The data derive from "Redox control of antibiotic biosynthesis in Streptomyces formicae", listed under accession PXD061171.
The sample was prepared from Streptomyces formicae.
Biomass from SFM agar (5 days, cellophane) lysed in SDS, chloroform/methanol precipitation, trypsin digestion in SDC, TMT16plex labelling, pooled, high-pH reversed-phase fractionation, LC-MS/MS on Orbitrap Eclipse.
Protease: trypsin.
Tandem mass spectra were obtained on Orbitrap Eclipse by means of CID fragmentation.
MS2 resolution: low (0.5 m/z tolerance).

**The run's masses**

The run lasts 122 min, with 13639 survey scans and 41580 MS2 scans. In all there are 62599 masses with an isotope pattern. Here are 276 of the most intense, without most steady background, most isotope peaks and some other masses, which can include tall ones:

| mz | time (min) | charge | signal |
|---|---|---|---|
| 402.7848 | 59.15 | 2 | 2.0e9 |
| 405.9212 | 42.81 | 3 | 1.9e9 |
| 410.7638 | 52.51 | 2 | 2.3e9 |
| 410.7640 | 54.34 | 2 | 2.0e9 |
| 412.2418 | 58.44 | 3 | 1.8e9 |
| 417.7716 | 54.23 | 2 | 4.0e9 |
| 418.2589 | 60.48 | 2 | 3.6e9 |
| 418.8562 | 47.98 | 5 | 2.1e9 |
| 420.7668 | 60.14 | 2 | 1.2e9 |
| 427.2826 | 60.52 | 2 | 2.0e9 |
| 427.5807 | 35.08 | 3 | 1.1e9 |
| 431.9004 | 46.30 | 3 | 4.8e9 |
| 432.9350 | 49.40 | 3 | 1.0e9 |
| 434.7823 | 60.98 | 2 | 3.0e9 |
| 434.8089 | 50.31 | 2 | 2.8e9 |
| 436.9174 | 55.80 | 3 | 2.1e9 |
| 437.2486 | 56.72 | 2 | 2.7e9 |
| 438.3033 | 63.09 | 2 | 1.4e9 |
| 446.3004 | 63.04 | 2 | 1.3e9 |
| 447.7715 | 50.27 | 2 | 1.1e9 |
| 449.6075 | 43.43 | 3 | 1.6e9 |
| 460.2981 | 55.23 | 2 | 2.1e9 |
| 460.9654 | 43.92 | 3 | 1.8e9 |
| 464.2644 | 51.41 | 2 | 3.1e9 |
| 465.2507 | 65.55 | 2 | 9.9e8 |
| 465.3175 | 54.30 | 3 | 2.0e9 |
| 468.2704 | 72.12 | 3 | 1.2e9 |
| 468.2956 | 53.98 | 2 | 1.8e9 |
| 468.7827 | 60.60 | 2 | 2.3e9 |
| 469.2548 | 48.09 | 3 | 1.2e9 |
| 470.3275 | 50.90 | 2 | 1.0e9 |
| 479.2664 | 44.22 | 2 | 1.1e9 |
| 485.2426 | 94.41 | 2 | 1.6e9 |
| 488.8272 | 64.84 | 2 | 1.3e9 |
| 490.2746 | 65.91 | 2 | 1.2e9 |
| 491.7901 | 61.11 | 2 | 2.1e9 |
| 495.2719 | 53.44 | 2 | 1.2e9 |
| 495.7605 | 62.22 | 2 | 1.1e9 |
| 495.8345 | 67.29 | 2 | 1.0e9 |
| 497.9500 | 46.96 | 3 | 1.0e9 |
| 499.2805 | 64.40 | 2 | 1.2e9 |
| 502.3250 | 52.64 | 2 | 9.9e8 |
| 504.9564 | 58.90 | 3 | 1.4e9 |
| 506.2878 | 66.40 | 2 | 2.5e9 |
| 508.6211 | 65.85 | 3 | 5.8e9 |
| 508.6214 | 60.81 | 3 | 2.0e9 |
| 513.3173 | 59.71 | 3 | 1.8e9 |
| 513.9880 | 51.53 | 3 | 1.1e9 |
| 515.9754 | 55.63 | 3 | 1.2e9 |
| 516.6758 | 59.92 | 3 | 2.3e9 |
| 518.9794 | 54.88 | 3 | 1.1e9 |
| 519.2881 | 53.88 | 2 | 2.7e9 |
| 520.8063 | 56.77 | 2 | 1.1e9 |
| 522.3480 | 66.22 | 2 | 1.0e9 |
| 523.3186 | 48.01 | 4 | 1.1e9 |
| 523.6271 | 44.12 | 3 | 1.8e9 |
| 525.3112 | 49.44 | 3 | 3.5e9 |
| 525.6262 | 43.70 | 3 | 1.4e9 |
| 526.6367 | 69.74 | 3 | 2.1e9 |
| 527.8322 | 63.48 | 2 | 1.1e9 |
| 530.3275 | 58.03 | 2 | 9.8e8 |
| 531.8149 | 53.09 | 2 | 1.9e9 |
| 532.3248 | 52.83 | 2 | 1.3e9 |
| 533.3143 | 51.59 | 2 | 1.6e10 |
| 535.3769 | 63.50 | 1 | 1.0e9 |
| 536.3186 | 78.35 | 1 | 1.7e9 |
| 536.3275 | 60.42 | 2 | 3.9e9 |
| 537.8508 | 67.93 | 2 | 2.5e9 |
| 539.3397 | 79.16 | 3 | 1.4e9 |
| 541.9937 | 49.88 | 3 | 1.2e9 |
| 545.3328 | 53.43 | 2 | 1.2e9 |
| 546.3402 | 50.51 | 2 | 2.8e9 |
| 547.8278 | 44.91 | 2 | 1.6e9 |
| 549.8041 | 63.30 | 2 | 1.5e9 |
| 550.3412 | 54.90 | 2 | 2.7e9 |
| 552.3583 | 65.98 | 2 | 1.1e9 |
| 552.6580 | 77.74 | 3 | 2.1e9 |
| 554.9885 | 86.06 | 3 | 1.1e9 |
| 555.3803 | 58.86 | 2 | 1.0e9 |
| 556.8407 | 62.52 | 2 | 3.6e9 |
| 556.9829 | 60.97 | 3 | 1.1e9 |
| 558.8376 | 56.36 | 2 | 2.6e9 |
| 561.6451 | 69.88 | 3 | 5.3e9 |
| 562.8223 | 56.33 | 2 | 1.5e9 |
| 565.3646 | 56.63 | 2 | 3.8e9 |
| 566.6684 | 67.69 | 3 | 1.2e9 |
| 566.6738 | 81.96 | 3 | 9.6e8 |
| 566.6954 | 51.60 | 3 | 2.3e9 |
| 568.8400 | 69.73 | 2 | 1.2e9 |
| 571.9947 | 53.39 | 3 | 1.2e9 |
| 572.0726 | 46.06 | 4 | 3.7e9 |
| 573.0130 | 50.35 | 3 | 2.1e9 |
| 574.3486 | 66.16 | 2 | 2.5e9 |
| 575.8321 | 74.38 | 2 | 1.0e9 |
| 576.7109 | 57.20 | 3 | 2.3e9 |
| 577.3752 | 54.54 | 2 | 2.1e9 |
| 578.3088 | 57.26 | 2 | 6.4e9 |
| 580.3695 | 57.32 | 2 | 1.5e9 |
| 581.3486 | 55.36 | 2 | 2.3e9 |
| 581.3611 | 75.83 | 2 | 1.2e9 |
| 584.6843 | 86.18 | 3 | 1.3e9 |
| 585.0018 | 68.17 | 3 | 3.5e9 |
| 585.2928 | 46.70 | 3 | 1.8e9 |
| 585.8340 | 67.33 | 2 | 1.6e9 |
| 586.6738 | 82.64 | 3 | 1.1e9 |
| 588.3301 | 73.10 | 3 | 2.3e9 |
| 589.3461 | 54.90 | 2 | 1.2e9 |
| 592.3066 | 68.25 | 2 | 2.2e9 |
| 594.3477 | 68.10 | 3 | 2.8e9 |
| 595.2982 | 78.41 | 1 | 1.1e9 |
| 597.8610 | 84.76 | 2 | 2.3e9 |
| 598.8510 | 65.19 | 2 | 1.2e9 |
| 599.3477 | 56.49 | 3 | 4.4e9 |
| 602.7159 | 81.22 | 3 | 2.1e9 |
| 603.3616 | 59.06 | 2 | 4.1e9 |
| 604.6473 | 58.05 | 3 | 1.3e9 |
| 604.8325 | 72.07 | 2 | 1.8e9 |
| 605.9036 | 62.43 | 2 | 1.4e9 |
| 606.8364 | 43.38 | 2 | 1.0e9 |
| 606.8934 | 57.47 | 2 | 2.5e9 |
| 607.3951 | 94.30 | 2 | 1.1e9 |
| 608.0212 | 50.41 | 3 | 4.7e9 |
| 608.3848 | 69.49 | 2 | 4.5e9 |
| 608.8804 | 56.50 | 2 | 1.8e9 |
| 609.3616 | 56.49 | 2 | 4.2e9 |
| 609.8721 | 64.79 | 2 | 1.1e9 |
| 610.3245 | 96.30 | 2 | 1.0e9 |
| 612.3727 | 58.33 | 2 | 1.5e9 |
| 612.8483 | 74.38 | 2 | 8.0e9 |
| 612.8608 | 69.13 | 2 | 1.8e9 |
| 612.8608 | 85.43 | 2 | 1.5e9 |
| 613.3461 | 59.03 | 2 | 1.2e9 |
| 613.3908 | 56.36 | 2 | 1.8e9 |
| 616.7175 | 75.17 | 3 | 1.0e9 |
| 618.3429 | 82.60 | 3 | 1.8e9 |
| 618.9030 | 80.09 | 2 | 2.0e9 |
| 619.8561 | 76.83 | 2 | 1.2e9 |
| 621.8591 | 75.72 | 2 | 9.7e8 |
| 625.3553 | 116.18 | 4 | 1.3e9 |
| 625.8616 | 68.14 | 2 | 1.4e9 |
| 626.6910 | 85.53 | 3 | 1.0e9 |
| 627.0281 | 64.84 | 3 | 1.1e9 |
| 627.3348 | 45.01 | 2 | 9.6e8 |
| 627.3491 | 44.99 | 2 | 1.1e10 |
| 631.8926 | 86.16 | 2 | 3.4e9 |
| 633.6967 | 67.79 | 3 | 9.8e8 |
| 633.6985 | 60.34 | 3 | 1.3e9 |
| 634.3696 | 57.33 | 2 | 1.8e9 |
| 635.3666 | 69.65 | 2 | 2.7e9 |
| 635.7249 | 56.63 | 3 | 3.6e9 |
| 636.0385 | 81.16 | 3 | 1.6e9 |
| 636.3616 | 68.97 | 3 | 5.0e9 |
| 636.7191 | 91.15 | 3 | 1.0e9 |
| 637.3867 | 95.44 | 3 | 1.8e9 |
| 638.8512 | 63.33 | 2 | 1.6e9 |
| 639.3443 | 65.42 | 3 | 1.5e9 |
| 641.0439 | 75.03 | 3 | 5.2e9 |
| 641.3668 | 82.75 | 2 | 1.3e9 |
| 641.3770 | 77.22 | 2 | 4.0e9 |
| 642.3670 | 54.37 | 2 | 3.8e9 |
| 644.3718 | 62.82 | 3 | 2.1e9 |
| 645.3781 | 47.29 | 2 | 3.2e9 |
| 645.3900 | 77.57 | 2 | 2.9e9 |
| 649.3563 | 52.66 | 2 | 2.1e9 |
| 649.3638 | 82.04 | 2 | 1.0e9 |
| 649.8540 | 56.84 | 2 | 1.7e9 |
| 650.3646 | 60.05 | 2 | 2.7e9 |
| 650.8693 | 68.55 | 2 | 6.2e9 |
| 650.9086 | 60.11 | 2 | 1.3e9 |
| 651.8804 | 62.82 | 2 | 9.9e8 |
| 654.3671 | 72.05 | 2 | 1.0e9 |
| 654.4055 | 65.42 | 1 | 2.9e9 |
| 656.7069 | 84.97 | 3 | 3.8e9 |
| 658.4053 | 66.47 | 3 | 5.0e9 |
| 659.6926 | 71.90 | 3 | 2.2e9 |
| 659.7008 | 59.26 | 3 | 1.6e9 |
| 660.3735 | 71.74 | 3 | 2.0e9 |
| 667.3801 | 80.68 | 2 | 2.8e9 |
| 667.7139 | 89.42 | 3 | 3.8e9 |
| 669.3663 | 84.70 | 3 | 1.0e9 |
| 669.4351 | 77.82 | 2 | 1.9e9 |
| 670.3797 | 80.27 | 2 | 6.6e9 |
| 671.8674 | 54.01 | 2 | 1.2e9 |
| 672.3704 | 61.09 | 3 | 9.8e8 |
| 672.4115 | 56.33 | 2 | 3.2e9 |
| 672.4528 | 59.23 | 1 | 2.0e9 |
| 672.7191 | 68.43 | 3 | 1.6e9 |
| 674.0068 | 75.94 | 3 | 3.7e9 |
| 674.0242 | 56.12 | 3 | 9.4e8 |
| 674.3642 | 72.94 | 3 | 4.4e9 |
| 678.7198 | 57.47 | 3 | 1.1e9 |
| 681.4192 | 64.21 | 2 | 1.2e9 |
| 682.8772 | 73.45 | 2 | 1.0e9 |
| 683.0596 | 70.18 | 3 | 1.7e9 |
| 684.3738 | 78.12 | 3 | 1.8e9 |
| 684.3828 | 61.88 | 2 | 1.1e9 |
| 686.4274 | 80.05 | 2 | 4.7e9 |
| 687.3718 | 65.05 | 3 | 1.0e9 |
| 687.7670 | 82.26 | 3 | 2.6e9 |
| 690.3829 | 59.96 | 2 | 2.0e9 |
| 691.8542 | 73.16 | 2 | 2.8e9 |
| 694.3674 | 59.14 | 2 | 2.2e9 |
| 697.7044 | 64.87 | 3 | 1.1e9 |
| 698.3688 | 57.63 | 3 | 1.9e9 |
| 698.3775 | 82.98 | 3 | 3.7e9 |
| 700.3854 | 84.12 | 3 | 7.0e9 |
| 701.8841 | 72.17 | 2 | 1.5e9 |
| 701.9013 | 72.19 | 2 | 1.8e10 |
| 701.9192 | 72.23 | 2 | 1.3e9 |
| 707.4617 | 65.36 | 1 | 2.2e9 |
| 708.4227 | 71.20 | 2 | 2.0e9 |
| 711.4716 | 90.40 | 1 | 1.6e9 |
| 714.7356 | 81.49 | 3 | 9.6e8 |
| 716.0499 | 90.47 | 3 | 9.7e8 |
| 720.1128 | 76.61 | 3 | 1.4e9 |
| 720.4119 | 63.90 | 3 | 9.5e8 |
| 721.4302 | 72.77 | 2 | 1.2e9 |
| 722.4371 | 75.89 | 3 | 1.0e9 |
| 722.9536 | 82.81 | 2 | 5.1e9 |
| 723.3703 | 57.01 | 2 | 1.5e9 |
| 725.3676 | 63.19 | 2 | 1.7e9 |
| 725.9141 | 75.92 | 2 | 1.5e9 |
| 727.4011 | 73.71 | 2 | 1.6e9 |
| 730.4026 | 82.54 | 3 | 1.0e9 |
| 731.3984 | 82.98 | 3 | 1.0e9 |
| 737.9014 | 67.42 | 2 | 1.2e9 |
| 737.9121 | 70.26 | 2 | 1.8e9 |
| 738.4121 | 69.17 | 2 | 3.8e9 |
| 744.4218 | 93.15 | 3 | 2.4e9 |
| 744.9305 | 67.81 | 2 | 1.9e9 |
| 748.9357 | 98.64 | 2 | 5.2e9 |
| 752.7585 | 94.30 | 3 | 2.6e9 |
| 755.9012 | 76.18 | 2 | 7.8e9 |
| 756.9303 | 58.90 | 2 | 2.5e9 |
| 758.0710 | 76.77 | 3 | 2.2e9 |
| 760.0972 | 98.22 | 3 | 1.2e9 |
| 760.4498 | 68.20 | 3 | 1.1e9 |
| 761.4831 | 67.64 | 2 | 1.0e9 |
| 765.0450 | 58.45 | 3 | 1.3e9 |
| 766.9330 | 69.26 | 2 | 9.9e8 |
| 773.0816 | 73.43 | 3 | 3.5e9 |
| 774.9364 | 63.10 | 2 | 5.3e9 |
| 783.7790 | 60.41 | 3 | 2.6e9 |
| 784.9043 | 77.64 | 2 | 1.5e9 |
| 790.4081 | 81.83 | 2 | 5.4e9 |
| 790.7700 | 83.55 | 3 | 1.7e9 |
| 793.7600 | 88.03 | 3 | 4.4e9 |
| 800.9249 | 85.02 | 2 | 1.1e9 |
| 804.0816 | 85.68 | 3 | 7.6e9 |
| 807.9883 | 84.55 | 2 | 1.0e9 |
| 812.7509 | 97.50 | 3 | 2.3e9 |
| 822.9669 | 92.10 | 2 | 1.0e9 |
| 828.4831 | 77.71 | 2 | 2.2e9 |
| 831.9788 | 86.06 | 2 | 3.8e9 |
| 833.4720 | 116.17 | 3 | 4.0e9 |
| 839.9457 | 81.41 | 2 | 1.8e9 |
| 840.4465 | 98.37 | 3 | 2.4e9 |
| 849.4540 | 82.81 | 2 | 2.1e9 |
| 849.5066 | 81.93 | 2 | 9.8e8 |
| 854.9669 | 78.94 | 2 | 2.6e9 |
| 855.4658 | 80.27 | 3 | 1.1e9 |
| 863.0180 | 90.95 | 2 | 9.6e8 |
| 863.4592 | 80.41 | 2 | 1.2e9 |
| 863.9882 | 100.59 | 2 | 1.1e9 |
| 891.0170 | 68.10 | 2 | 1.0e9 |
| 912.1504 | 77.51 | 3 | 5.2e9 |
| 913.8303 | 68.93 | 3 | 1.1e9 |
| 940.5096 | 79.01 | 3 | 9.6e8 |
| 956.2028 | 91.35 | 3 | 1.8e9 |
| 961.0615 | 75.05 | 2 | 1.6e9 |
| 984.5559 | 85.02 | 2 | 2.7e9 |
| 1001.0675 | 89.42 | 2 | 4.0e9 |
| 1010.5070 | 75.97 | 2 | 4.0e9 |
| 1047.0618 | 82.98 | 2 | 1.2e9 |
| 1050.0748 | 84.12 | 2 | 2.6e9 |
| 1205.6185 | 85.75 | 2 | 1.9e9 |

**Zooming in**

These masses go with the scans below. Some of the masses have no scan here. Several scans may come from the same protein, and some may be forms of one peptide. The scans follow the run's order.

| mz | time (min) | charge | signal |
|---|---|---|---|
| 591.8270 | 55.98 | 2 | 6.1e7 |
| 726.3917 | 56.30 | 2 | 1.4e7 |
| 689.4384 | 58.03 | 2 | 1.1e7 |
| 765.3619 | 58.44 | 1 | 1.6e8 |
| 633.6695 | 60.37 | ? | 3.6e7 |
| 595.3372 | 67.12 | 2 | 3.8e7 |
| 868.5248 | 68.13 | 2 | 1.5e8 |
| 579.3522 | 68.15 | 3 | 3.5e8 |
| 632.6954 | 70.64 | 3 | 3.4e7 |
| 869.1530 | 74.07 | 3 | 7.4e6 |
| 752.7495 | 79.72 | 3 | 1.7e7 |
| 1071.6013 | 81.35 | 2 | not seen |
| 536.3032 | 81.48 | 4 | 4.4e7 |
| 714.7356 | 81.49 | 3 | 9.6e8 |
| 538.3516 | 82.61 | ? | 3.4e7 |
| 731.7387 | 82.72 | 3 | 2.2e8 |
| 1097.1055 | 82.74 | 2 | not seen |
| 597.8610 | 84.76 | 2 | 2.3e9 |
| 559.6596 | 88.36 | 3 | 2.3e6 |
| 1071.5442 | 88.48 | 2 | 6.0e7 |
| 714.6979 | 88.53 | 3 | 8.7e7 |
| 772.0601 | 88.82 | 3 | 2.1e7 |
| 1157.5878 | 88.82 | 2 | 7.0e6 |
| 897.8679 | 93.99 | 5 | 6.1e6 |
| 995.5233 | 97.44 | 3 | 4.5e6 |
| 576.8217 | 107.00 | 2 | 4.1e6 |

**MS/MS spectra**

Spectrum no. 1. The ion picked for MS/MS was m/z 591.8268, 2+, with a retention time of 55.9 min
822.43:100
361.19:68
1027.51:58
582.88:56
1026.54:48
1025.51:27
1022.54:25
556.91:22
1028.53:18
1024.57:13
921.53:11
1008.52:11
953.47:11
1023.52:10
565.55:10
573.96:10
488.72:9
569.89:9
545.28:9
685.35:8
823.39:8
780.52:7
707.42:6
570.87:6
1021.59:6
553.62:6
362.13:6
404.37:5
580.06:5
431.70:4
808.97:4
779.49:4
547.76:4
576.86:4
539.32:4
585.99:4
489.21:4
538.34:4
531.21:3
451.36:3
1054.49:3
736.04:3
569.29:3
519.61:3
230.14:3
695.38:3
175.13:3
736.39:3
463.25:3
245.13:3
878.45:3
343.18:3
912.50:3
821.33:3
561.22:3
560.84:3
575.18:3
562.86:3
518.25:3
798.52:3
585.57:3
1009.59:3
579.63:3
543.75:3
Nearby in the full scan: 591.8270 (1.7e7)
Best candidate: [+304.2071]-GTMLDVSR, probability 95%
Explained peaks:
b(5) 822.43
y(3) 361.19
prec-H2O++ 582.88
b(6) 921.53
b(7) 1008.52
b(5) M+1 823.39
b(4) 707.42
y(1) 175.13
b(2) 463.25
y(2)-NH3 245.13
y(3)-H2O 343.18
y(7) 821.33
b(7) M+1 1009.59

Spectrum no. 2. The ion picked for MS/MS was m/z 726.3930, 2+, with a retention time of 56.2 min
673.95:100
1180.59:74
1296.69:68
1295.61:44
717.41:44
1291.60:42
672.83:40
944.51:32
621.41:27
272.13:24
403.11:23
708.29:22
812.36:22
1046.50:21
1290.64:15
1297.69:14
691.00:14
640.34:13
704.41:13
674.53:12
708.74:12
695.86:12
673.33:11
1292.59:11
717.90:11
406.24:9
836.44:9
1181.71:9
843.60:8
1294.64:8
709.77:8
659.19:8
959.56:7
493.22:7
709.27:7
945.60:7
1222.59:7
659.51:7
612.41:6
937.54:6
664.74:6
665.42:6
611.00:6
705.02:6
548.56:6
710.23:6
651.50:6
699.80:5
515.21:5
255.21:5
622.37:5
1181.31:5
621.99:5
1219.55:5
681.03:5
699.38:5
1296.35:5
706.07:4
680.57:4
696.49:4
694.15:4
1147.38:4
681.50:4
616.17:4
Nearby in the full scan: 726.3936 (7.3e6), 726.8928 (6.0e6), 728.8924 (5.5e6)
Best candidate: [+304.2071]-TSFPVTGGEPR, probability 99%
Explained peaks:
b(9) 1180.59
prec-H2O++ 717.41
y(2) 272.13
y(8) 812.36
y(10) 1046.50
b(3) 640.34
b(1) 406.24
b(5) 836.44
y(9) 959.56
b(2) 493.22
a(3) 612.41
b(6) 937.54
y(5) 515.21
y(2)-NH3 255.21
y(6) 616.17

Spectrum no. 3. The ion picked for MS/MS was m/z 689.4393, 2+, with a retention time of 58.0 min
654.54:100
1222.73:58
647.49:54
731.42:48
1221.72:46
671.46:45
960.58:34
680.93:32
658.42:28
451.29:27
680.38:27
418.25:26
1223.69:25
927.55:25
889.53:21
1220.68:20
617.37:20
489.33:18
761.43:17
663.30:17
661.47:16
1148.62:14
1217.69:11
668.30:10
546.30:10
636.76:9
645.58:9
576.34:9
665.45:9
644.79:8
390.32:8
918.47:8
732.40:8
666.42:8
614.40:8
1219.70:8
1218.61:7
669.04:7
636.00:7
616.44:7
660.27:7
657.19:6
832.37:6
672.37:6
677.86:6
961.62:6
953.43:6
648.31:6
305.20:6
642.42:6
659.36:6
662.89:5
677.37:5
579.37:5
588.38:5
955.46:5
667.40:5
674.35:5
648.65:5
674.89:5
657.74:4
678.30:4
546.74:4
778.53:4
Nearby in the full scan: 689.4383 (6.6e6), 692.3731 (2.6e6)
Best candidate: [+304.2071]-LAGANPVK[+304.2071], probability 99%
Explained peaks:
y(3) 647.49
b(5) 731.42
y(7) 960.58
y(1) 451.29
prec-H2O++ 680.38
b(1) 418.25
b(7) 927.55
y(6) 889.53
b(4) 617.37
b(2) 489.33
y(4) 761.43
b(3) 546.30
a(1) 390.32
b(5) M+1 732.40
y(7) M+1 961.62
y(3) M+1 648.31

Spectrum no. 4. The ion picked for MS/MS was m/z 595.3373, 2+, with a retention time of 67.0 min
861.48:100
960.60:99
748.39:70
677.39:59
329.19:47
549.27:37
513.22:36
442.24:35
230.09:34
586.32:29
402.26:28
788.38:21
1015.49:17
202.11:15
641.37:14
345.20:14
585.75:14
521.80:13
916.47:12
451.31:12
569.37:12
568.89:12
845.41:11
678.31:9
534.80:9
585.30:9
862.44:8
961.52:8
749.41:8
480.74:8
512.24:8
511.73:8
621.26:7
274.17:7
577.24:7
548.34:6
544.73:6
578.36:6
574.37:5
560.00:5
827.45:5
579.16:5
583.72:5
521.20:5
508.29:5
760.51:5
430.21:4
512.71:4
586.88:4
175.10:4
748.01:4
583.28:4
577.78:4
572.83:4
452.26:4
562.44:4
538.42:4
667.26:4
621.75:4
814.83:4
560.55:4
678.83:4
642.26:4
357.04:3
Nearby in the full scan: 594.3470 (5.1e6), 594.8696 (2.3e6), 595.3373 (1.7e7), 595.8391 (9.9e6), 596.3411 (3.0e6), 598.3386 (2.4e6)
Best candidate: [+304.2071]-M[+15.9949]PAQLGPR, probability 80% or [+304.2071]-PM[+15.9949]AQLGPR, probability 10%
Explained peaks, assuming the first:
b(5) 861.48
b(4) 748.39
y(3) 329.19
b(2) 549.27
y(4) 442.24
prec-H2O++ 586.32
b(7) 1015.49
y(6) 641.37
b(5) M+1 862.44
b(4) M+1 749.41
y(1) 175.10
b(1) 452.26
y(6) M+1 642.26

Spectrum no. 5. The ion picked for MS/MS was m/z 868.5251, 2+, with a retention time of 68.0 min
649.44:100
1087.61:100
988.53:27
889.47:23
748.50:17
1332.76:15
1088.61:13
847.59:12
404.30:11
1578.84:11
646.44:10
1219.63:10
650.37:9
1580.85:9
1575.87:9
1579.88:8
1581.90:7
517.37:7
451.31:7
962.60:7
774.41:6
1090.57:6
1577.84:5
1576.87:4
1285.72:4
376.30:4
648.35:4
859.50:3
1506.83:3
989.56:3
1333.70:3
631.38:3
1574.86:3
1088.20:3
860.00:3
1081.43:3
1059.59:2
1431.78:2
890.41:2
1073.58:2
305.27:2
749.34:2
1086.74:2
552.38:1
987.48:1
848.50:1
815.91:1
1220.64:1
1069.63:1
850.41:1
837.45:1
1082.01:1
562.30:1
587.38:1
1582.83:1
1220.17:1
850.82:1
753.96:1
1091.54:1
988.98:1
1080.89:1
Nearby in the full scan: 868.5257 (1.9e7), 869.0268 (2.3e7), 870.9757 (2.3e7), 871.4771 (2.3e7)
Best candidate: [+304.2071]-VIEQDVVPTK[+304.2071], probability 99%
Explained peaks:
y(3) 649.44
b(7) 1087.61
b(6) 988.53
b(5) 889.47
y(4) 748.50
y(9) 1332.76
y(5) 847.59
b(1) 404.30
b(3) 646.44
y(8) 1219.63
y(3) M+1 650.37
b(2) 517.37
y(1) 451.31
y(6) 962.60
b(4) 774.41
y(7) 1090.57
b(9) 1285.72
a(1) 376.30
prec-H2O++ 859.50
y(9) M+1 1333.70
y(3)-H2O 631.38
a(7) 1059.59
b(5) M+1 890.41
y(7)-NH3 1073.58
y(4) M+1 749.34
y(2) 552.38
y(5) M+1 848.50
b(7)-H2O 1069.63
y(7) M+1 1091.54

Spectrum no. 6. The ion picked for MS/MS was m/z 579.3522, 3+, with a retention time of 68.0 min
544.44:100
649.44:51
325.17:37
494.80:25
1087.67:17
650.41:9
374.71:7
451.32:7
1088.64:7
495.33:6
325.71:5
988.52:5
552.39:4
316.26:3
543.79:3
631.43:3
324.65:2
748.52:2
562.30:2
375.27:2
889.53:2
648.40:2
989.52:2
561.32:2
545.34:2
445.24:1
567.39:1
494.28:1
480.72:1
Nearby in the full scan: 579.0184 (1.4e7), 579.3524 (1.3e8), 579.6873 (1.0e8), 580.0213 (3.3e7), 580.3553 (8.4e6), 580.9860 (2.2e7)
Same neutral mass as scan 5, at another charge and at about the same time. The peaks in common include scan 5's b(5), b(6), b(7), y(1), y(2), y(3) and y(4).
Best candidate: [+304.2071]-VIEQDVVPTK[+304.2071], probability 99%
Explained peaks:
b(7)++ 544.44
y(3) 649.44
y(3)++ 325.17
b(6)++ 494.80
b(7) 1087.67
y(3) M+1 650.41
y(4)++ 374.71
y(1) 451.32
b(7) M+1 1088.64
b(6) 988.52
y(2) 552.39
y(3)-H2O 631.43
y(4) 748.52
b(5) 889.53
b(6) M+1 989.52

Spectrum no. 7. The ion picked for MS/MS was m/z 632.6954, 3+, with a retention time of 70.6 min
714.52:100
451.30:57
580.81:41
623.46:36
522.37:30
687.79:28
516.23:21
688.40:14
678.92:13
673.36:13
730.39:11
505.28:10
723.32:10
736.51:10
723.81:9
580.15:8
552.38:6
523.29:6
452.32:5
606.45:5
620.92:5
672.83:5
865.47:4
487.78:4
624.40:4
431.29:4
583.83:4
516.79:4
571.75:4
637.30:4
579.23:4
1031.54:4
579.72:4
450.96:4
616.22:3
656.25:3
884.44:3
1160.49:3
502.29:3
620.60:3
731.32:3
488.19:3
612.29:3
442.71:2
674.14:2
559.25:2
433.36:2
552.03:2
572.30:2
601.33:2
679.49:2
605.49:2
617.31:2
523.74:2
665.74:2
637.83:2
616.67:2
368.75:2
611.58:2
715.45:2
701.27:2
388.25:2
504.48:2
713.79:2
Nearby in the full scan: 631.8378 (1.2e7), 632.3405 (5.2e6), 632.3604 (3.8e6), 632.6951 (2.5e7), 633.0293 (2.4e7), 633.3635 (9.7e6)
Best candidate: [+304.2071]-AEPAGPGFEITAK[+304.2071], probability 99%
Explained peaks:
b(12)-H2O++ 714.52
y(1) 451.30
b(9)++ 580.81
y(3) 623.46
y(2) 522.37
b(8)++ 516.23
b(11)-H2O++ 678.92
b(4) 673.36
b(5) 730.39
b(2) 505.28
b(12)++ 723.32
y(4) 736.51
y(2) M+1 523.29
y(1) M+1 452.32
y(5) 865.47
y(3) M+1 624.40
y(8)++ 583.83
b(9)-H2O++ 571.75
b(10)++ 637.30
b(8) 1031.54
b(7) 884.44
b(9) 1160.49
b(5) M+1 731.32
y(9)++ 612.29
b(7)++ 442.71

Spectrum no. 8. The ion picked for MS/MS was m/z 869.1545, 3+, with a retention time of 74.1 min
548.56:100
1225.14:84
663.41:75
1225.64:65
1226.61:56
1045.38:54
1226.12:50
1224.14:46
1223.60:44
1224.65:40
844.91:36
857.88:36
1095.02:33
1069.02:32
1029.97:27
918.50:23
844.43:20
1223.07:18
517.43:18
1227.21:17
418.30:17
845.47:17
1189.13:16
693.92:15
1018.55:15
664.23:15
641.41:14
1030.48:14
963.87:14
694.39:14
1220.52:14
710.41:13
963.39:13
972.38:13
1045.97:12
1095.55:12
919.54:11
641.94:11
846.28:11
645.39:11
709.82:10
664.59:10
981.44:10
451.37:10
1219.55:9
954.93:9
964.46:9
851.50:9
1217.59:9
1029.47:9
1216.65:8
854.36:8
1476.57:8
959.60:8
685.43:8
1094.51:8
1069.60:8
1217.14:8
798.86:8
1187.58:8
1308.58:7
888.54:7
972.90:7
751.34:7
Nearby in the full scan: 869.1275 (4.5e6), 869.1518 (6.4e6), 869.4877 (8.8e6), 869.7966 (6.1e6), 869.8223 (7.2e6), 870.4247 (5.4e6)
Best candidate: [+304.2071]-LVGASADGEDQAVEAALRPK[+304.2071], probability 99%
Explained peaks:
y(2) 548.56
y(18)++ 1045.38
y(13)++ 844.91
y(19)++ 1095.02
b(19)-H2O++ 1069.02
b(18)++ 1029.97
b(7) 918.50
b(2) 517.43
b(1) 418.30
y(10)++ 693.92
b(7) M+1 919.54
b(4) 645.39
b(12)++ 709.82
y(16)++ 981.44
y(1) 451.37
b(10) 1219.55
y(6) 959.60
y(8) 1187.58
y(5) 888.54
y(11)++ 751.34

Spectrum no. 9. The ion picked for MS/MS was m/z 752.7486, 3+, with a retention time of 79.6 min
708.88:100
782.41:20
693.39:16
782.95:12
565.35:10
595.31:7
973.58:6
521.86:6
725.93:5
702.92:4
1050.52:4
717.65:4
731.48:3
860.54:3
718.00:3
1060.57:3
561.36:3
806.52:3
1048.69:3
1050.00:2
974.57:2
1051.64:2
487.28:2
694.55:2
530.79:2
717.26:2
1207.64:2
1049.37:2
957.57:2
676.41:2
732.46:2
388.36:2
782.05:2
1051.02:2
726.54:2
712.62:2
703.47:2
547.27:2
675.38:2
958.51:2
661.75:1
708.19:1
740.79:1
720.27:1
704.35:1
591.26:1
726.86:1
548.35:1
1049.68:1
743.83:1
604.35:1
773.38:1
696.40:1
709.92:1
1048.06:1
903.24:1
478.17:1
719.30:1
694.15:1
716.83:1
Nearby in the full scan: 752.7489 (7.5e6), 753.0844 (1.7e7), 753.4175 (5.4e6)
Best candidate: [+304.2071]-ETPVELSFDQIQK[+304.2071]N, probability 90%
Explained peaks:
b(13)+++ 708.88
b(11)++ 782.41
y(3) 693.39
y(2) 565.35
b(8)-H2O++ 595.31
b(6) 973.58
b(7)-H2O++ 521.86
b(10)++ 725.93
b(4) 731.48
b(5) 860.54
b(7) 1060.57
y(4) 806.52
b(6) M+1 974.57
b(4) M+1 732.46

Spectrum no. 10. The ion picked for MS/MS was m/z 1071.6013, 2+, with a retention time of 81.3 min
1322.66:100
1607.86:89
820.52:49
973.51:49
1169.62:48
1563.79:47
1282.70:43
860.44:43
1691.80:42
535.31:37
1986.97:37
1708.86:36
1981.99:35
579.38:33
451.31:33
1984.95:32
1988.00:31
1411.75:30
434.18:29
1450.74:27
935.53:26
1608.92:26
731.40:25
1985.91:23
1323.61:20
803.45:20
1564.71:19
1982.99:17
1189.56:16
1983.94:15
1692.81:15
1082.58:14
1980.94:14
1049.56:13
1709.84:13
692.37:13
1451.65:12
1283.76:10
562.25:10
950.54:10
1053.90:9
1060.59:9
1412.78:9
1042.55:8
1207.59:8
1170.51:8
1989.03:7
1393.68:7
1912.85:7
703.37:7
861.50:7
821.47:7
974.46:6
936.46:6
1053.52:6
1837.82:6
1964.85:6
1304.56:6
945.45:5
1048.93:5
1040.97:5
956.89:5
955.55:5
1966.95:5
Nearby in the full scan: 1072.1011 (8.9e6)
Relative to scan 9, the neutral mass is about 114.04 Da lighter. Shared peaks include scan 9's b(4), b(5), b(6) and b(7). Shifted by that mass: scan 9's y(2) to 451.31 (y(1) here), y(3) to 579.38 (y(2) here), y(4) to 692.37 (y(3) here).
Best candidate: [+304.2071]-ETPVELSFDQIQK[+304.2071], probability 99%
Explained peaks:
b(9) 1322.66
y(11) 1607.86
y(4) 820.52
b(6) 973.51
y(7) 1169.62
b(11) 1563.79
y(8) 1282.70
b(5) 860.44
b(12) 1691.80
b(2) 535.31
y(12) 1708.86
y(2) 579.38
y(1) 451.31
y(9) 1411.75
b(1) 434.18
b(10) 1450.74
y(5) 935.53
y(11) M+1 1608.92
b(4) 731.40
b(9) M+1 1323.61
y(4)-NH3 803.45
b(11) M+1 1564.71
b(8)-H2O 1189.56
b(12) M+1 1692.81
y(6) 1082.58
y(12) M+1 1709.84
y(3) 692.37
b(10) M+1 1451.65
y(8) M+1 1283.76
y(2)-NH3 562.25
b(7) 1060.59
y(9) M+1 1412.78
b(7)-H2O 1042.55
b(8) 1207.59
y(7) M+1 1170.51
y(9)-H2O 1393.68
a(4) 703.37
b(5) M+1 861.50
y(4) M+1 821.47
b(6) M+1 974.46
y(5) M+1 936.46
b(9)-H2O 1304.56
a(6) 945.45
b(6)-H2O 955.55

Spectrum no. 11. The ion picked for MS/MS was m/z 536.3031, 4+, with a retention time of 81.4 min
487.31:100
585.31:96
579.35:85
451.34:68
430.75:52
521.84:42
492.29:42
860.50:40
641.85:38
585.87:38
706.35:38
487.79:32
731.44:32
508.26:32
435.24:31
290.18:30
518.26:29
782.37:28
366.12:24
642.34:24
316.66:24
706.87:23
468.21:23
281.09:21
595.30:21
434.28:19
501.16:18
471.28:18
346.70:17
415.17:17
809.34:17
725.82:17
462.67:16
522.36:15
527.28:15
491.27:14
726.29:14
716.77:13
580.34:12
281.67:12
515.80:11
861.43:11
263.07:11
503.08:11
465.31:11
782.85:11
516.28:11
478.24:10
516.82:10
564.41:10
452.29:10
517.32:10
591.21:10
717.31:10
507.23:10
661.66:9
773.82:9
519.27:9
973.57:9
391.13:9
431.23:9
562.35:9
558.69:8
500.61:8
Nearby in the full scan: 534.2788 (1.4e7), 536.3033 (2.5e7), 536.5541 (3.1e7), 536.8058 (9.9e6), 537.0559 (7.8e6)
Same neutral mass as scan 10, at another charge and at about the same time. Shared peaks include that scan's b(1), b(4), b(5), b(6), y(1) and y(2).
Best candidate: [+304.2071]-ETPVELSFDQIQK[+304.2071], probability 99%
Explained peaks:
b(6)++ 487.31
y(7)++ 585.31
y(2) 579.35
y(1) 451.34
b(7)-H2O++ 521.84
b(5) 860.50
y(8)++ 641.85
y(9)++ 706.35
b(4) 731.44
y(2)++ 290.18
b(11)++ 782.37
b(1) 434.28
b(10)++ 725.82
y(2) M+1 580.34
b(5) M+1 861.43
y(1) M+1 452.29
a(2) 507.23
b(6) 973.57
y(2)-NH3 562.35

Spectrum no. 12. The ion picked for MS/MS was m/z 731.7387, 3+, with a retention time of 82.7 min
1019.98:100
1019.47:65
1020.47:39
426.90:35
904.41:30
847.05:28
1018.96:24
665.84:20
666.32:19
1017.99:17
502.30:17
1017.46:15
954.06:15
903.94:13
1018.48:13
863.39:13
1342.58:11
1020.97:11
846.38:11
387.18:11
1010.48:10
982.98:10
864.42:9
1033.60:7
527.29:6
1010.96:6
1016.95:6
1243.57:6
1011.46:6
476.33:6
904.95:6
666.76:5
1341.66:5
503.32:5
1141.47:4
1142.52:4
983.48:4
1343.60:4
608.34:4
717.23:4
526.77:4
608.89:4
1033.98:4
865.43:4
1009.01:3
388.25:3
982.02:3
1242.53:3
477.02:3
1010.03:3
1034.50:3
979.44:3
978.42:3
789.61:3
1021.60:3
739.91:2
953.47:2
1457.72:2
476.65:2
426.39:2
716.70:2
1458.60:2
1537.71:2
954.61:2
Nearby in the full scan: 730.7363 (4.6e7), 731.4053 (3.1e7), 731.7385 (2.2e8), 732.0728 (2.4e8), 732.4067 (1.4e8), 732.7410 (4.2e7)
Best candidate: [+304.2071]-K[+304.2071]DVTYDFVDDVIR, probability 99%
Explained peaks:
b(2)++ 426.90
b(10)++ 904.41
b(6)++ 665.84
y(4) 502.30
y(7) 863.39
b(9)++ or y(7)-NH3 846.38
y(3) 387.18
b(12)++ 1010.48
y(7) M+1 864.42
b(3)++ 476.33
y(11) 1341.66
y(4) M+1 503.32
y(9) 1141.47
b(5)++ 608.34
b(4)++ 526.77
y(3) M+1 388.25
y(10) 1242.53
y(8) 978.42
b(11)++ 953.47

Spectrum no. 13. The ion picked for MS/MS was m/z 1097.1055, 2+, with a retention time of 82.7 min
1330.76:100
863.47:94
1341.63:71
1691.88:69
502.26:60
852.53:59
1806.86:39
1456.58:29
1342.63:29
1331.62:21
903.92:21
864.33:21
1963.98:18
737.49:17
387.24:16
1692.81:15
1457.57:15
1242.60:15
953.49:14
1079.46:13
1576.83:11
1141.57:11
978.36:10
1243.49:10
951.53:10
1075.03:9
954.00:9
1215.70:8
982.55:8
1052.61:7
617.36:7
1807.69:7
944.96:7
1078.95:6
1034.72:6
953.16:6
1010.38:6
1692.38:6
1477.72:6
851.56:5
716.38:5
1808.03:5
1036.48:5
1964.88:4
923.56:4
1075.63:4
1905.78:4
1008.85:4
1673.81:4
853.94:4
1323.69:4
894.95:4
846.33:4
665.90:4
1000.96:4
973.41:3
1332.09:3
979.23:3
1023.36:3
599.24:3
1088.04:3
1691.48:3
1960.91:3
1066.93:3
Same neutral mass as scan 12, in a different charge state and at about the same time. Recurring here: scan 12's b(11)++, y(3), y(4), y(7), y(8), y(9), y(10) and y(11).
Best candidate: [+304.2071]-K[+304.2071]DVTYDFVDDVIR, probability 99%
Explained peaks:
b(6) 1330.76
y(7) 863.47
y(11) 1341.63
b(9) 1691.88
y(4) 502.26
b(2) 852.53
b(10) 1806.86
y(12) 1456.58
y(11) M+1 1342.63
b(6) M+1 1331.62
b(10)++ 903.92
y(7) M+1 864.33
b(1) 737.49
y(3) 387.24
y(12) M+1 1457.57
y(10) 1242.60
b(11)++ 953.49
b(8) 1576.83
y(9) 1141.57
y(8) 978.36
y(10) M+1 1243.49
b(3) 951.53
b(5) 1215.70
b(4) 1052.61
y(5) 617.36
b(10) M+1 1807.69
b(4)-H2O 1034.72
b(7) 1477.72
y(6) 716.38
a(3) 923.56
b(9)-H2O 1673.81
y(11)-H2O 1323.69
b(6)++ 665.90
y(8) M+1 979.23
y(5)-H2O 599.24
prec-H2O++ 1088.04

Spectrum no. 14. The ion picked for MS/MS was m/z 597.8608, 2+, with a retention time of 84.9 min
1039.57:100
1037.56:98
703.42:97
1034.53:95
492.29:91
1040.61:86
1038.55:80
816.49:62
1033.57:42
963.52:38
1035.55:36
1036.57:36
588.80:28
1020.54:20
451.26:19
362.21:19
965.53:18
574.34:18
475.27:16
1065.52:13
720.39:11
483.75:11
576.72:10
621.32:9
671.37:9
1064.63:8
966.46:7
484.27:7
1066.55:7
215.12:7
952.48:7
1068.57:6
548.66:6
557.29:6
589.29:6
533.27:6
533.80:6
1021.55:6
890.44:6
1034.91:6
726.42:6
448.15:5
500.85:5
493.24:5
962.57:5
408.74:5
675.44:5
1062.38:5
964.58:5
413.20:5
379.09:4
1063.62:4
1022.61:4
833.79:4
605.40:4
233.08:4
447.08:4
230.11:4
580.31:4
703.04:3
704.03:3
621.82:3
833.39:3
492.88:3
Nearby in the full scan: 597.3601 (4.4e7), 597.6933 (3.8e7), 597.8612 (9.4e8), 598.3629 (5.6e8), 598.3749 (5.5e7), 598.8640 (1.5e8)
Best candidate: [+304.2071]-GLVEIFGR, probability 99%
Explained peaks:
b(4) 703.42
y(4) 492.29
b(5) 816.49
b(6) 963.52
prec-H2O++ 588.80
b(7) 1020.54
b(1) 362.21
b(3) 574.34
b(2) 475.27
y(6) 720.39
y(5) 621.32
y(2)-NH3 215.12
b(7) M+1 1021.55
a(4) 675.44
b(6) M+1 964.58
y(3) 379.09
y(7) 833.39

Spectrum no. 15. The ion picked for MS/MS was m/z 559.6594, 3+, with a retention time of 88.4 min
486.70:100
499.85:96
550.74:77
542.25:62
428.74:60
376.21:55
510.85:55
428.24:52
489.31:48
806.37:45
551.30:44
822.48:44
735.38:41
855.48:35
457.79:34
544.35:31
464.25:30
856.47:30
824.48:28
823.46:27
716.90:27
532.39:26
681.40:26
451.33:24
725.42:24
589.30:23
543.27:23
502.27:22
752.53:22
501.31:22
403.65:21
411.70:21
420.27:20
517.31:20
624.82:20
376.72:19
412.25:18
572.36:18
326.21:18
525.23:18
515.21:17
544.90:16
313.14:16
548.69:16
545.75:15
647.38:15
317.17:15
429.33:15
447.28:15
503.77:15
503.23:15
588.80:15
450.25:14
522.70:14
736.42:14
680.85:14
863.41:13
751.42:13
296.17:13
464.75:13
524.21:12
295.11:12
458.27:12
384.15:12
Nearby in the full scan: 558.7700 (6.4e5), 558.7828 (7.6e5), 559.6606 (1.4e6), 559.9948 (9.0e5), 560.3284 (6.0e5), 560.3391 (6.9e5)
Best candidate: [+304.2071]-DLFAAPSVAALAAR, probability 90%
Explained peaks:
y(9)++ 428.74
b(5) 822.48
y(9) 855.48
b(8)-H2O++ 544.35
b(5) M+1 823.46
y(5) 501.31
b(1) 420.27
y(6) 572.36
y(3) 317.17
b(7)++ 503.77
b(9)++ 588.80
b(11)++ 680.85
b(4) 751.42

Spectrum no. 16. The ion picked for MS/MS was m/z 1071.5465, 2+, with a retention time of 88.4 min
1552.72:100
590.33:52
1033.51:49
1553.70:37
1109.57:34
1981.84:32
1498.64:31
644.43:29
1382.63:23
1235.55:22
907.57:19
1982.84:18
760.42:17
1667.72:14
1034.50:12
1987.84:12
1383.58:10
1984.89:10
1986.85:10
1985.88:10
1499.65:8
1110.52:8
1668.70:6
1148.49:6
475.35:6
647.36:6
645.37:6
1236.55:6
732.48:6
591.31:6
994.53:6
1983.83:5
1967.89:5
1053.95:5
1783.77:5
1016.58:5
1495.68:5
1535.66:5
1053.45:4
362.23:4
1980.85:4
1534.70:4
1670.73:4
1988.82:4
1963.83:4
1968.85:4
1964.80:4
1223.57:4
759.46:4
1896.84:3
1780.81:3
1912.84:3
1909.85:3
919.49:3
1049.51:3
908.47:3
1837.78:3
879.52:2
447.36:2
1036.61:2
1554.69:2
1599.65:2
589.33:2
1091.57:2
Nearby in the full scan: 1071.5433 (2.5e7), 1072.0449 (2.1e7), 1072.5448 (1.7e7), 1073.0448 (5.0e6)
Best candidate: [+304.2071]-GIDGLFSDNC[+57.0215]DTALLAR, probability 99%
Explained peaks:
y(14) 1552.72
b(3) 590.33
y(9) 1033.51
y(14) M+1 1553.70
b(8) 1109.57
b(11) 1498.64
y(6) 644.43
y(12) 1382.63
y(11) 1235.55
b(6) 907.57
b(5) 760.42
y(15) 1667.72
y(9) M+1 1034.50
b(11) M+1 1499.65
b(8) M+1 1110.52
y(15) M+1 1668.70
y(10) 1148.49
b(2) 475.35
b(4) 647.36
y(6) M+1 645.37
y(11) M+1 1236.55
a(5) 732.48
b(3) M+1 591.31
b(7) 994.53
b(16) 1967.89
b(14) 1783.77
y(9)-NH3 1016.58
y(13) 1495.68
y(14)-NH3 1535.66
b(1) 362.23
y(14)-H2O 1534.70
b(13) 1670.73
b(16) M+1 1968.85
b(9) 1223.57
y(7) 759.46
b(15) 1896.84
y(16) 1780.81
y(8) 919.49
b(6) M+1 908.47
a(6) 879.52
a(2) 447.36
b(12) 1599.65
b(8)-H2O 1091.57

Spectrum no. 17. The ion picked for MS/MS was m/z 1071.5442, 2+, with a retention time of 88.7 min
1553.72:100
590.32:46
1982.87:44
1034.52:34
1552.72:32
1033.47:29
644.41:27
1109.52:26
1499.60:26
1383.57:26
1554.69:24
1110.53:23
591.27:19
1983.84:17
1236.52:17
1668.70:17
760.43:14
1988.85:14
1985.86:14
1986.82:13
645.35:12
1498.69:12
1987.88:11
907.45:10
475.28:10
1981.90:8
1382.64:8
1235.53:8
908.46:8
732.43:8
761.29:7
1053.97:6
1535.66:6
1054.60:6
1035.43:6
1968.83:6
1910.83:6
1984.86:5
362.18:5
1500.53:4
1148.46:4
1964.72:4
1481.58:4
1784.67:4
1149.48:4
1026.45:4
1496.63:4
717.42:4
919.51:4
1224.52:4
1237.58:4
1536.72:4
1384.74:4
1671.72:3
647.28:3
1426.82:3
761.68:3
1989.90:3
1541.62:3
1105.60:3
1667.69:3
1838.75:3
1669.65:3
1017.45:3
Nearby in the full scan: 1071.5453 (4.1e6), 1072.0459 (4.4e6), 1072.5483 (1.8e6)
The same precursor as scan 16 and at about the same time. The peaks in common include scan 16's y(6), y(8), y(9), y(10), y(11), y(12), y(14) and y(15).
Best candidate: [+304.2071]-GIDGLFSDNC[+57.0215]DTALLAR, probability 99%
Explained peaks:
b(3) 590.32
y(14) 1552.72
y(9) 1033.47
y(6) 644.41
b(8) 1109.52
b(10) 1383.57
b(8) M+1 1110.53
b(3) M+1 591.27
b(5) 760.43
y(6) M+1 645.35
b(11) 1498.69
b(6) 907.45
b(2) 475.28
y(12) 1382.64
y(11) 1235.53
a(5) 732.43
b(5) M+1 761.29
y(14)-NH3 1535.66
b(1) 362.18
y(10) 1148.46
b(11)-NH3 1481.58
y(10) M+1 1149.48
y(8) 919.51
y(14)-NH3 M+1 1536.72
b(10) M+1 1384.74
b(4) 647.28
y(15) 1667.69

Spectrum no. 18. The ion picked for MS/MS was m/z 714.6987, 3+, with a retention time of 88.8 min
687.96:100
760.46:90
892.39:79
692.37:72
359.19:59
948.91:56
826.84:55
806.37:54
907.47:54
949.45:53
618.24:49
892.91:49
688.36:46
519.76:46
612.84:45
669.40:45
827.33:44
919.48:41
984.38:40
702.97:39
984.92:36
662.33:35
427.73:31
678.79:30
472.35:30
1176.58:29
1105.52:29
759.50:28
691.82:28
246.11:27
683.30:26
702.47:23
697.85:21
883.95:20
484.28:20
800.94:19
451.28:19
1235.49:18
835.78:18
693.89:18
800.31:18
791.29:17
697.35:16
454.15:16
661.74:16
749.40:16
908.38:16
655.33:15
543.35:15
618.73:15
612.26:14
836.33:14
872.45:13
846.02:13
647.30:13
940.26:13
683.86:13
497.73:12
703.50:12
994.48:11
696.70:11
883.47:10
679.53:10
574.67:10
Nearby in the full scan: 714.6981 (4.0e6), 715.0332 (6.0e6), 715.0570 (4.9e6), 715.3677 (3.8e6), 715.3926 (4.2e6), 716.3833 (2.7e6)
Same neutral mass as scan 17, in a different charge state and at about the same time. Shared peaks include that scan's b(4), b(5), b(6), y(8) and y(11).
Best candidate: [+304.2071]-GIDGLFSDNC[+57.0215]DTALLAR, probability 99%
Explained peaks:
b(5) 760.46
b(14)++ 892.39
y(3) 359.19
b(15)++ 948.91
b(13)-H2O++ 826.84
b(6) 907.47
y(11)++ 618.24
y(8) 919.48
b(16)++ 984.38
y(4) 472.35
y(7) 759.50
y(12)++ 691.82
y(2) 246.11
y(8)-H2O++ 451.28
y(11) 1235.49
b(13)++ 835.78
b(12)++ 800.31
b(6) M+1 908.38
y(5) 543.35
b(9)++ 612.26
b(4) 647.30
b(7) 994.48
b(14)-H2O++ 883.47
y(10)++ 574.67

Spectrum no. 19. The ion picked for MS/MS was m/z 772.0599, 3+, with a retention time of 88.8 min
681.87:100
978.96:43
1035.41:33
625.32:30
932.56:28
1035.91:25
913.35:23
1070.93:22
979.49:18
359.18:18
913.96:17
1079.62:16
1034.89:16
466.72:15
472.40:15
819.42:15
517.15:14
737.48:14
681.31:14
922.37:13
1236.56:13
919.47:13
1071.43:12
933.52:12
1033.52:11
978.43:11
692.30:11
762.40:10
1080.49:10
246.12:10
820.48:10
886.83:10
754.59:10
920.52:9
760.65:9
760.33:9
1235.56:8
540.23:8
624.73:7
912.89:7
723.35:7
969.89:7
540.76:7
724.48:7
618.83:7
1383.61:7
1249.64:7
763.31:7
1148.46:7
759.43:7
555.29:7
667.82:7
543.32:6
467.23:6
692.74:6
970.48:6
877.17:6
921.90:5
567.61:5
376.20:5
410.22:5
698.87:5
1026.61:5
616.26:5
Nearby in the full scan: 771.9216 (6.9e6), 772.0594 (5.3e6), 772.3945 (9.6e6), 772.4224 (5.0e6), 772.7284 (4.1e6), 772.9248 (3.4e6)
Compared with scan 16, this peptide measures about 172.08 Da heavier. Shared peaks include scan 16's y(7), y(8), y(9), y(10) and y(11). Shifted by that mass: scan 16's b(3) to 762.40 (b(5) here), b(4) to 819.42 (b(6) here), b(5) to 932.56 (b(7) here), b(6) to 1079.62 (b(8) here).
Best candidate: [+304.2071]-ATGIDGLFSDNC[+57.0215]DTALLAR, probability 99%
Explained peaks:
b(16)++ 978.96
b(17)++ 1035.41
b(7) 932.56
b(18)++ 1070.93
y(3) 359.18
b(8) 1079.62
y(4) 472.40
b(6) 819.42
y(9)++ 517.15
b(15)++ 922.37
y(8) 919.47
b(7) M+1 933.52
y(9) 1033.52
y(12)++ 692.30
b(5) 762.40
b(8) M+1 1080.49
y(2) 246.12
b(6) M+1 820.48
b(14)++ 886.83
y(8) M+1 920.52
y(11) 1235.56
b(15)-H2O++ 912.89
y(10) 1148.46
y(7) 759.43
y(5) 543.32
b(1) 376.20
b(6)++ 410.22

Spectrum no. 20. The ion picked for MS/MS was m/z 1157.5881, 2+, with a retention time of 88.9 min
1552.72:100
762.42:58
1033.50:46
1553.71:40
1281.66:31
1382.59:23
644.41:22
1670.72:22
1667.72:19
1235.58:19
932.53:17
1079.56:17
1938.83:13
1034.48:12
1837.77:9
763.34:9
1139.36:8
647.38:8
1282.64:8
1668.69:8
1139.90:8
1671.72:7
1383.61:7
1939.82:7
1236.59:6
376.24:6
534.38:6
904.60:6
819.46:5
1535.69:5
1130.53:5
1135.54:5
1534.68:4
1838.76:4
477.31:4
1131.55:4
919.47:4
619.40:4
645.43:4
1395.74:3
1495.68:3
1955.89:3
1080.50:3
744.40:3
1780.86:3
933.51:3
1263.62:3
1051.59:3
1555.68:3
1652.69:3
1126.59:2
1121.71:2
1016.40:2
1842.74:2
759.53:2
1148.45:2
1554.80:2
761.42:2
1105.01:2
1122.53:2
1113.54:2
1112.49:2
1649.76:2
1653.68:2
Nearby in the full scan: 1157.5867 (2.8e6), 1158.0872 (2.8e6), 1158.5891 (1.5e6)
The same neutral mass as scan 19, at another charge and at about the same time. Recurring here: scan 19's b(5), b(6), b(7), b(8), y(7), y(8), y(9) and y(11).
Best candidate: [+304.2071]-ATGIDGLFSDNC[+57.0215]DTALLAR, probability 99%
Explained peaks:
y(14) 1552.72
b(5) 762.42
y(9) 1033.50
y(14) M+1 1553.71
b(10) 1281.66
y(12) 1382.59
y(6) 644.41
b(13) 1670.72
y(15) 1667.72
y(11) 1235.58
b(7) 932.53
b(8) 1079.56
y(18) 1938.83
y(9) M+1 1034.48
y(17) 1837.77
b(5) M+1 763.34
b(4) 647.38
b(10) M+1 1282.64
y(15) M+1 1668.69
b(13) M+1 1671.72
y(12) M+1 1383.61
y(18) M+1 1939.82
y(11) M+1 1236.59
b(1) 376.24
b(3) 534.38
a(7) 904.60
b(6) 819.46
y(14)-NH3 1535.69
y(10)-H2O 1130.53
y(14)-H2O 1534.68
y(17) M+1 1838.76
b(2) 477.31
y(8) 919.47
a(4) 619.40
y(6) M+1 645.43
b(11) 1395.74
y(13) 1495.68
b(16) 1955.89
b(8) M+1 1080.50
b(5)-H2O 744.40
y(16) 1780.86
b(7) M+1 933.51
b(10)-H2O 1263.62
a(8) 1051.59
b(12) 1555.68
b(13)-H2O 1652.69
y(9)-NH3 1016.40
b(15) 1842.74
y(7) 759.53
y(15)-H2O 1649.76

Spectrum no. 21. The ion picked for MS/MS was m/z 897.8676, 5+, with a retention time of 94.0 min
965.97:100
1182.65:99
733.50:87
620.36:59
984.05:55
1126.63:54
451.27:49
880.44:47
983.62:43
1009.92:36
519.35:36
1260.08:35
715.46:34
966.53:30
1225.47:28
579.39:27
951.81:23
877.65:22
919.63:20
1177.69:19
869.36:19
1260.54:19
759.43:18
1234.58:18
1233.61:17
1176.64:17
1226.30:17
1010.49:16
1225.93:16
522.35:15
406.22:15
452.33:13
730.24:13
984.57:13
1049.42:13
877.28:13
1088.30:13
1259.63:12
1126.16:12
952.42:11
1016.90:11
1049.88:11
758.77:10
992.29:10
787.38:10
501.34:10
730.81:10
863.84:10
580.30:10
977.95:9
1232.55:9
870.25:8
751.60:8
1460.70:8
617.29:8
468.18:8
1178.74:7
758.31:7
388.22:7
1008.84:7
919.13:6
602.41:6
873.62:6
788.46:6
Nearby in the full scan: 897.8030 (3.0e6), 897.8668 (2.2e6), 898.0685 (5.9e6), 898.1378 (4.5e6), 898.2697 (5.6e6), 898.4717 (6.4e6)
Best candidate: no reliable match

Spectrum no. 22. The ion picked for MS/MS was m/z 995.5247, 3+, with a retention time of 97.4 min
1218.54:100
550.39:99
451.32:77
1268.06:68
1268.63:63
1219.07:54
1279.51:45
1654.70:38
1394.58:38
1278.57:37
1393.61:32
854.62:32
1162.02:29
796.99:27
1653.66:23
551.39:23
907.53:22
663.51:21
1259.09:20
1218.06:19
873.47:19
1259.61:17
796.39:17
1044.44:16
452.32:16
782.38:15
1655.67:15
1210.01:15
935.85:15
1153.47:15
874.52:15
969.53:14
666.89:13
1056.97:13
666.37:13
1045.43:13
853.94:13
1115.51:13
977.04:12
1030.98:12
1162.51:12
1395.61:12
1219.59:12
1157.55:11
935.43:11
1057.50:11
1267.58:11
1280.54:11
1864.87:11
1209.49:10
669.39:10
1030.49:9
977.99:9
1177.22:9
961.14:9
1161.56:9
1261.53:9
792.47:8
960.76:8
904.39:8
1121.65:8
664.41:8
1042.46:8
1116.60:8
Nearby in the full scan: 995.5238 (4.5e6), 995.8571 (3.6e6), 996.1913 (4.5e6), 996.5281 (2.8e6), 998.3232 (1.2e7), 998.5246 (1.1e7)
Best candidate: NTPGVTGFVGNAYDPYPLTLDEIVK[+304.2071], probability 99%
Explained peaks:
b(23)++ 1218.54
y(2) 550.39
y(1) 451.32
b(24)++ 1268.06
b(13) 1278.57
b(14) 1393.61
b(22)++ 1162.02
b(16) 1653.66
y(2) M+1 551.39
y(5) 907.53
y(3) 663.51
b(9) 873.47
y(11)++ 796.39
b(11) 1044.44
y(1) M+1 452.32
y(13)++ 935.85
y(16)++ 1056.97
y(9)++ 666.37
b(11) M+1 1045.43
y(12)++ 853.94
b(12) 1115.51
b(20)-H2O++ 1030.49
b(13)-NH3 1261.53
y(4) 792.47
y(7) 1121.65
y(3) M+1 664.41
b(12) M+1 1116.60

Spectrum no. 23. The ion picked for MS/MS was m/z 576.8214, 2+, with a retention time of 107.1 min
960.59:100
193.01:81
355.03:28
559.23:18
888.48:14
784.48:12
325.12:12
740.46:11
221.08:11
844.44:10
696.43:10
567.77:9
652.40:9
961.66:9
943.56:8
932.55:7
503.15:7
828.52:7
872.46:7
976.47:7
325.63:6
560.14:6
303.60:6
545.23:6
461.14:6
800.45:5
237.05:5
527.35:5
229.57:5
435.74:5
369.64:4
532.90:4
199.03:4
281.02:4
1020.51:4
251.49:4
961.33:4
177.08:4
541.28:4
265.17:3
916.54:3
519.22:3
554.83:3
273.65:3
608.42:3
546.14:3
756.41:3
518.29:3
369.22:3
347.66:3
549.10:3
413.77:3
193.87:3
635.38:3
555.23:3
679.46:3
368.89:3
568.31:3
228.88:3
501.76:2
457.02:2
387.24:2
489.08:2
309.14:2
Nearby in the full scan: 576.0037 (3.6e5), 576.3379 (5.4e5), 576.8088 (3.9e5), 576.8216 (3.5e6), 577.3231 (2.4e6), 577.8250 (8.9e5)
Best candidate: no reliable match

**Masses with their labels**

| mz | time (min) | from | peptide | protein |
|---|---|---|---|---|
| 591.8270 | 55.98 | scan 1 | [+304.2071]-GTMLDVSR | beta-N-acetylhexosaminidase (A0A291Q8Z3) |
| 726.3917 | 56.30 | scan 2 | [+304.2071]-TSFPVTGGEPR | Siderophore biosynthesis non-ribosomal peptide synthetase modules, Bacillibactin synthetase component F (A0A291Q1Y7) |
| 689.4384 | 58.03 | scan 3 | [+304.2071]-LAGANPVK[+304.2071] | beta-N-acetylhexosaminidase (A0A291Q8Z3) |
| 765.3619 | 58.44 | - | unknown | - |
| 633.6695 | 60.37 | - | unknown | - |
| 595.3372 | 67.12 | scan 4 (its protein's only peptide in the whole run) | [+304.2071]-M[+15.9949]PAQLGPR (uncertain) | Integral membrane protein (A0A291QLY3), if the peptide is right (rests on one peptide) |
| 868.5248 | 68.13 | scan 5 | [+304.2071]-VIEQDVVPTK[+304.2071] | glycerophosphodiester phosphodiesterase (A0A291Q3N0) |
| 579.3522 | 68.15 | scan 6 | [+304.2071]-VIEQDVVPTK[+304.2071] | glycerophosphodiester phosphodiesterase (A0A291Q3N0) |
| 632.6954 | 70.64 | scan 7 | [+304.2071]-AEPAGPGFEITAK[+304.2071] | beta-N-acetylhexosaminidase (A0A291Q8Z3) |
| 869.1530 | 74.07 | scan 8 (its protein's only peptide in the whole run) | [+304.2071]-LVGASADGEDQAVEAALRPK[+304.2071] | ruvB (rests on one peptide) |
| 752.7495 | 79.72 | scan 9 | [+304.2071]-ETPVELSFDQIQK[+304.2071]N | nusG |
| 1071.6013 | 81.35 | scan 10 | [+304.2071]-ETPVELSFDQIQK[+304.2071] | nusG |
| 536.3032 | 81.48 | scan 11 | [+304.2071]-ETPVELSFDQIQK[+304.2071] | nusG |
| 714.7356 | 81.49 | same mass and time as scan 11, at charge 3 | [+304.2071]-ETPVELSFDQIQK[+304.2071] | nusG |
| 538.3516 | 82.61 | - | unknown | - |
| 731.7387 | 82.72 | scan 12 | [+304.2071]-K[+304.2071]DVTYDFVDDVIR | beta-N-acetylhexosaminidase (A0A291Q8Z3) |
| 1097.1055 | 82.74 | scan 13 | [+304.2071]-K[+304.2071]DVTYDFVDDVIR | beta-N-acetylhexosaminidase (A0A291Q8Z3) |
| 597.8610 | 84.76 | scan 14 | [+304.2071]-GLVEIFGR | nusG |
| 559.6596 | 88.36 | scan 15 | [+304.2071]-DLFAAPSVAALAAR | Siderophore biosynthesis non-ribosomal peptide synthetase modules, Bacillibactin synthetase component F (A0A291Q1Y7) |
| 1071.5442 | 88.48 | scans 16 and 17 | [+304.2071]-GIDGLFSDNC[+57.0215]DTALLAR | glycerophosphodiester phosphodiesterase (A0A291Q3N0) |
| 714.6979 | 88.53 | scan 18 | [+304.2071]-GIDGLFSDNC[+57.0215]DTALLAR | glycerophosphodiester phosphodiesterase (A0A291Q3N0) |
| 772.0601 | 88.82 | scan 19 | [+304.2071]-ATGIDGLFSDNC[+57.0215]DTALLAR | glycerophosphodiester phosphodiesterase (A0A291Q3N0) |
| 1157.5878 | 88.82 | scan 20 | [+304.2071]-ATGIDGLFSDNC[+57.0215]DTALLAR | glycerophosphodiester phosphodiesterase (A0A291Q3N0) |
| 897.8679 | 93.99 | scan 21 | unknown | - |
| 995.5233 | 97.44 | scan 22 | NTPGVTGFVGNAYDPYPLTLDEIVK[+304.2071] | nusG |
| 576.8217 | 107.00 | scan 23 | unknown | - |

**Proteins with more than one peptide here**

- Scans 1, 3, 7, 12 and 13: 4 peptides of beta-N-acetylhexosaminidase (KY5_2925c, A0A291Q8Z3). These scans cover residues 51-63, 184-191, 314-326 and 376-383 of its 537 residues.
- Scans 2 and 15: 2 peptides of Siderophore biosynthesis non-ribosomal peptide synthetase modules, Bacillibactin synthetase component F (KY5_0487c, A0A291Q1Y7). These scans cover residues 218-231 and 1369-1379 of its 3286 residues.
- Scans 5, 6, 16, 17, 18, 19 and 20: 3 peptides of glycerophosphodiester phosphodiesterase (KY5_1352c, A0A291Q3N0). These scans cover residues 91-100 and 369-387 of its 393 residues.
- Scans 9, 10, 11, 14 and 22: 4 peptides of Transcription termination/antitermination protein NusG (nusG, A0ABY3WH70). These scans cover residues 189-213 and 279-300 of its 300 residues.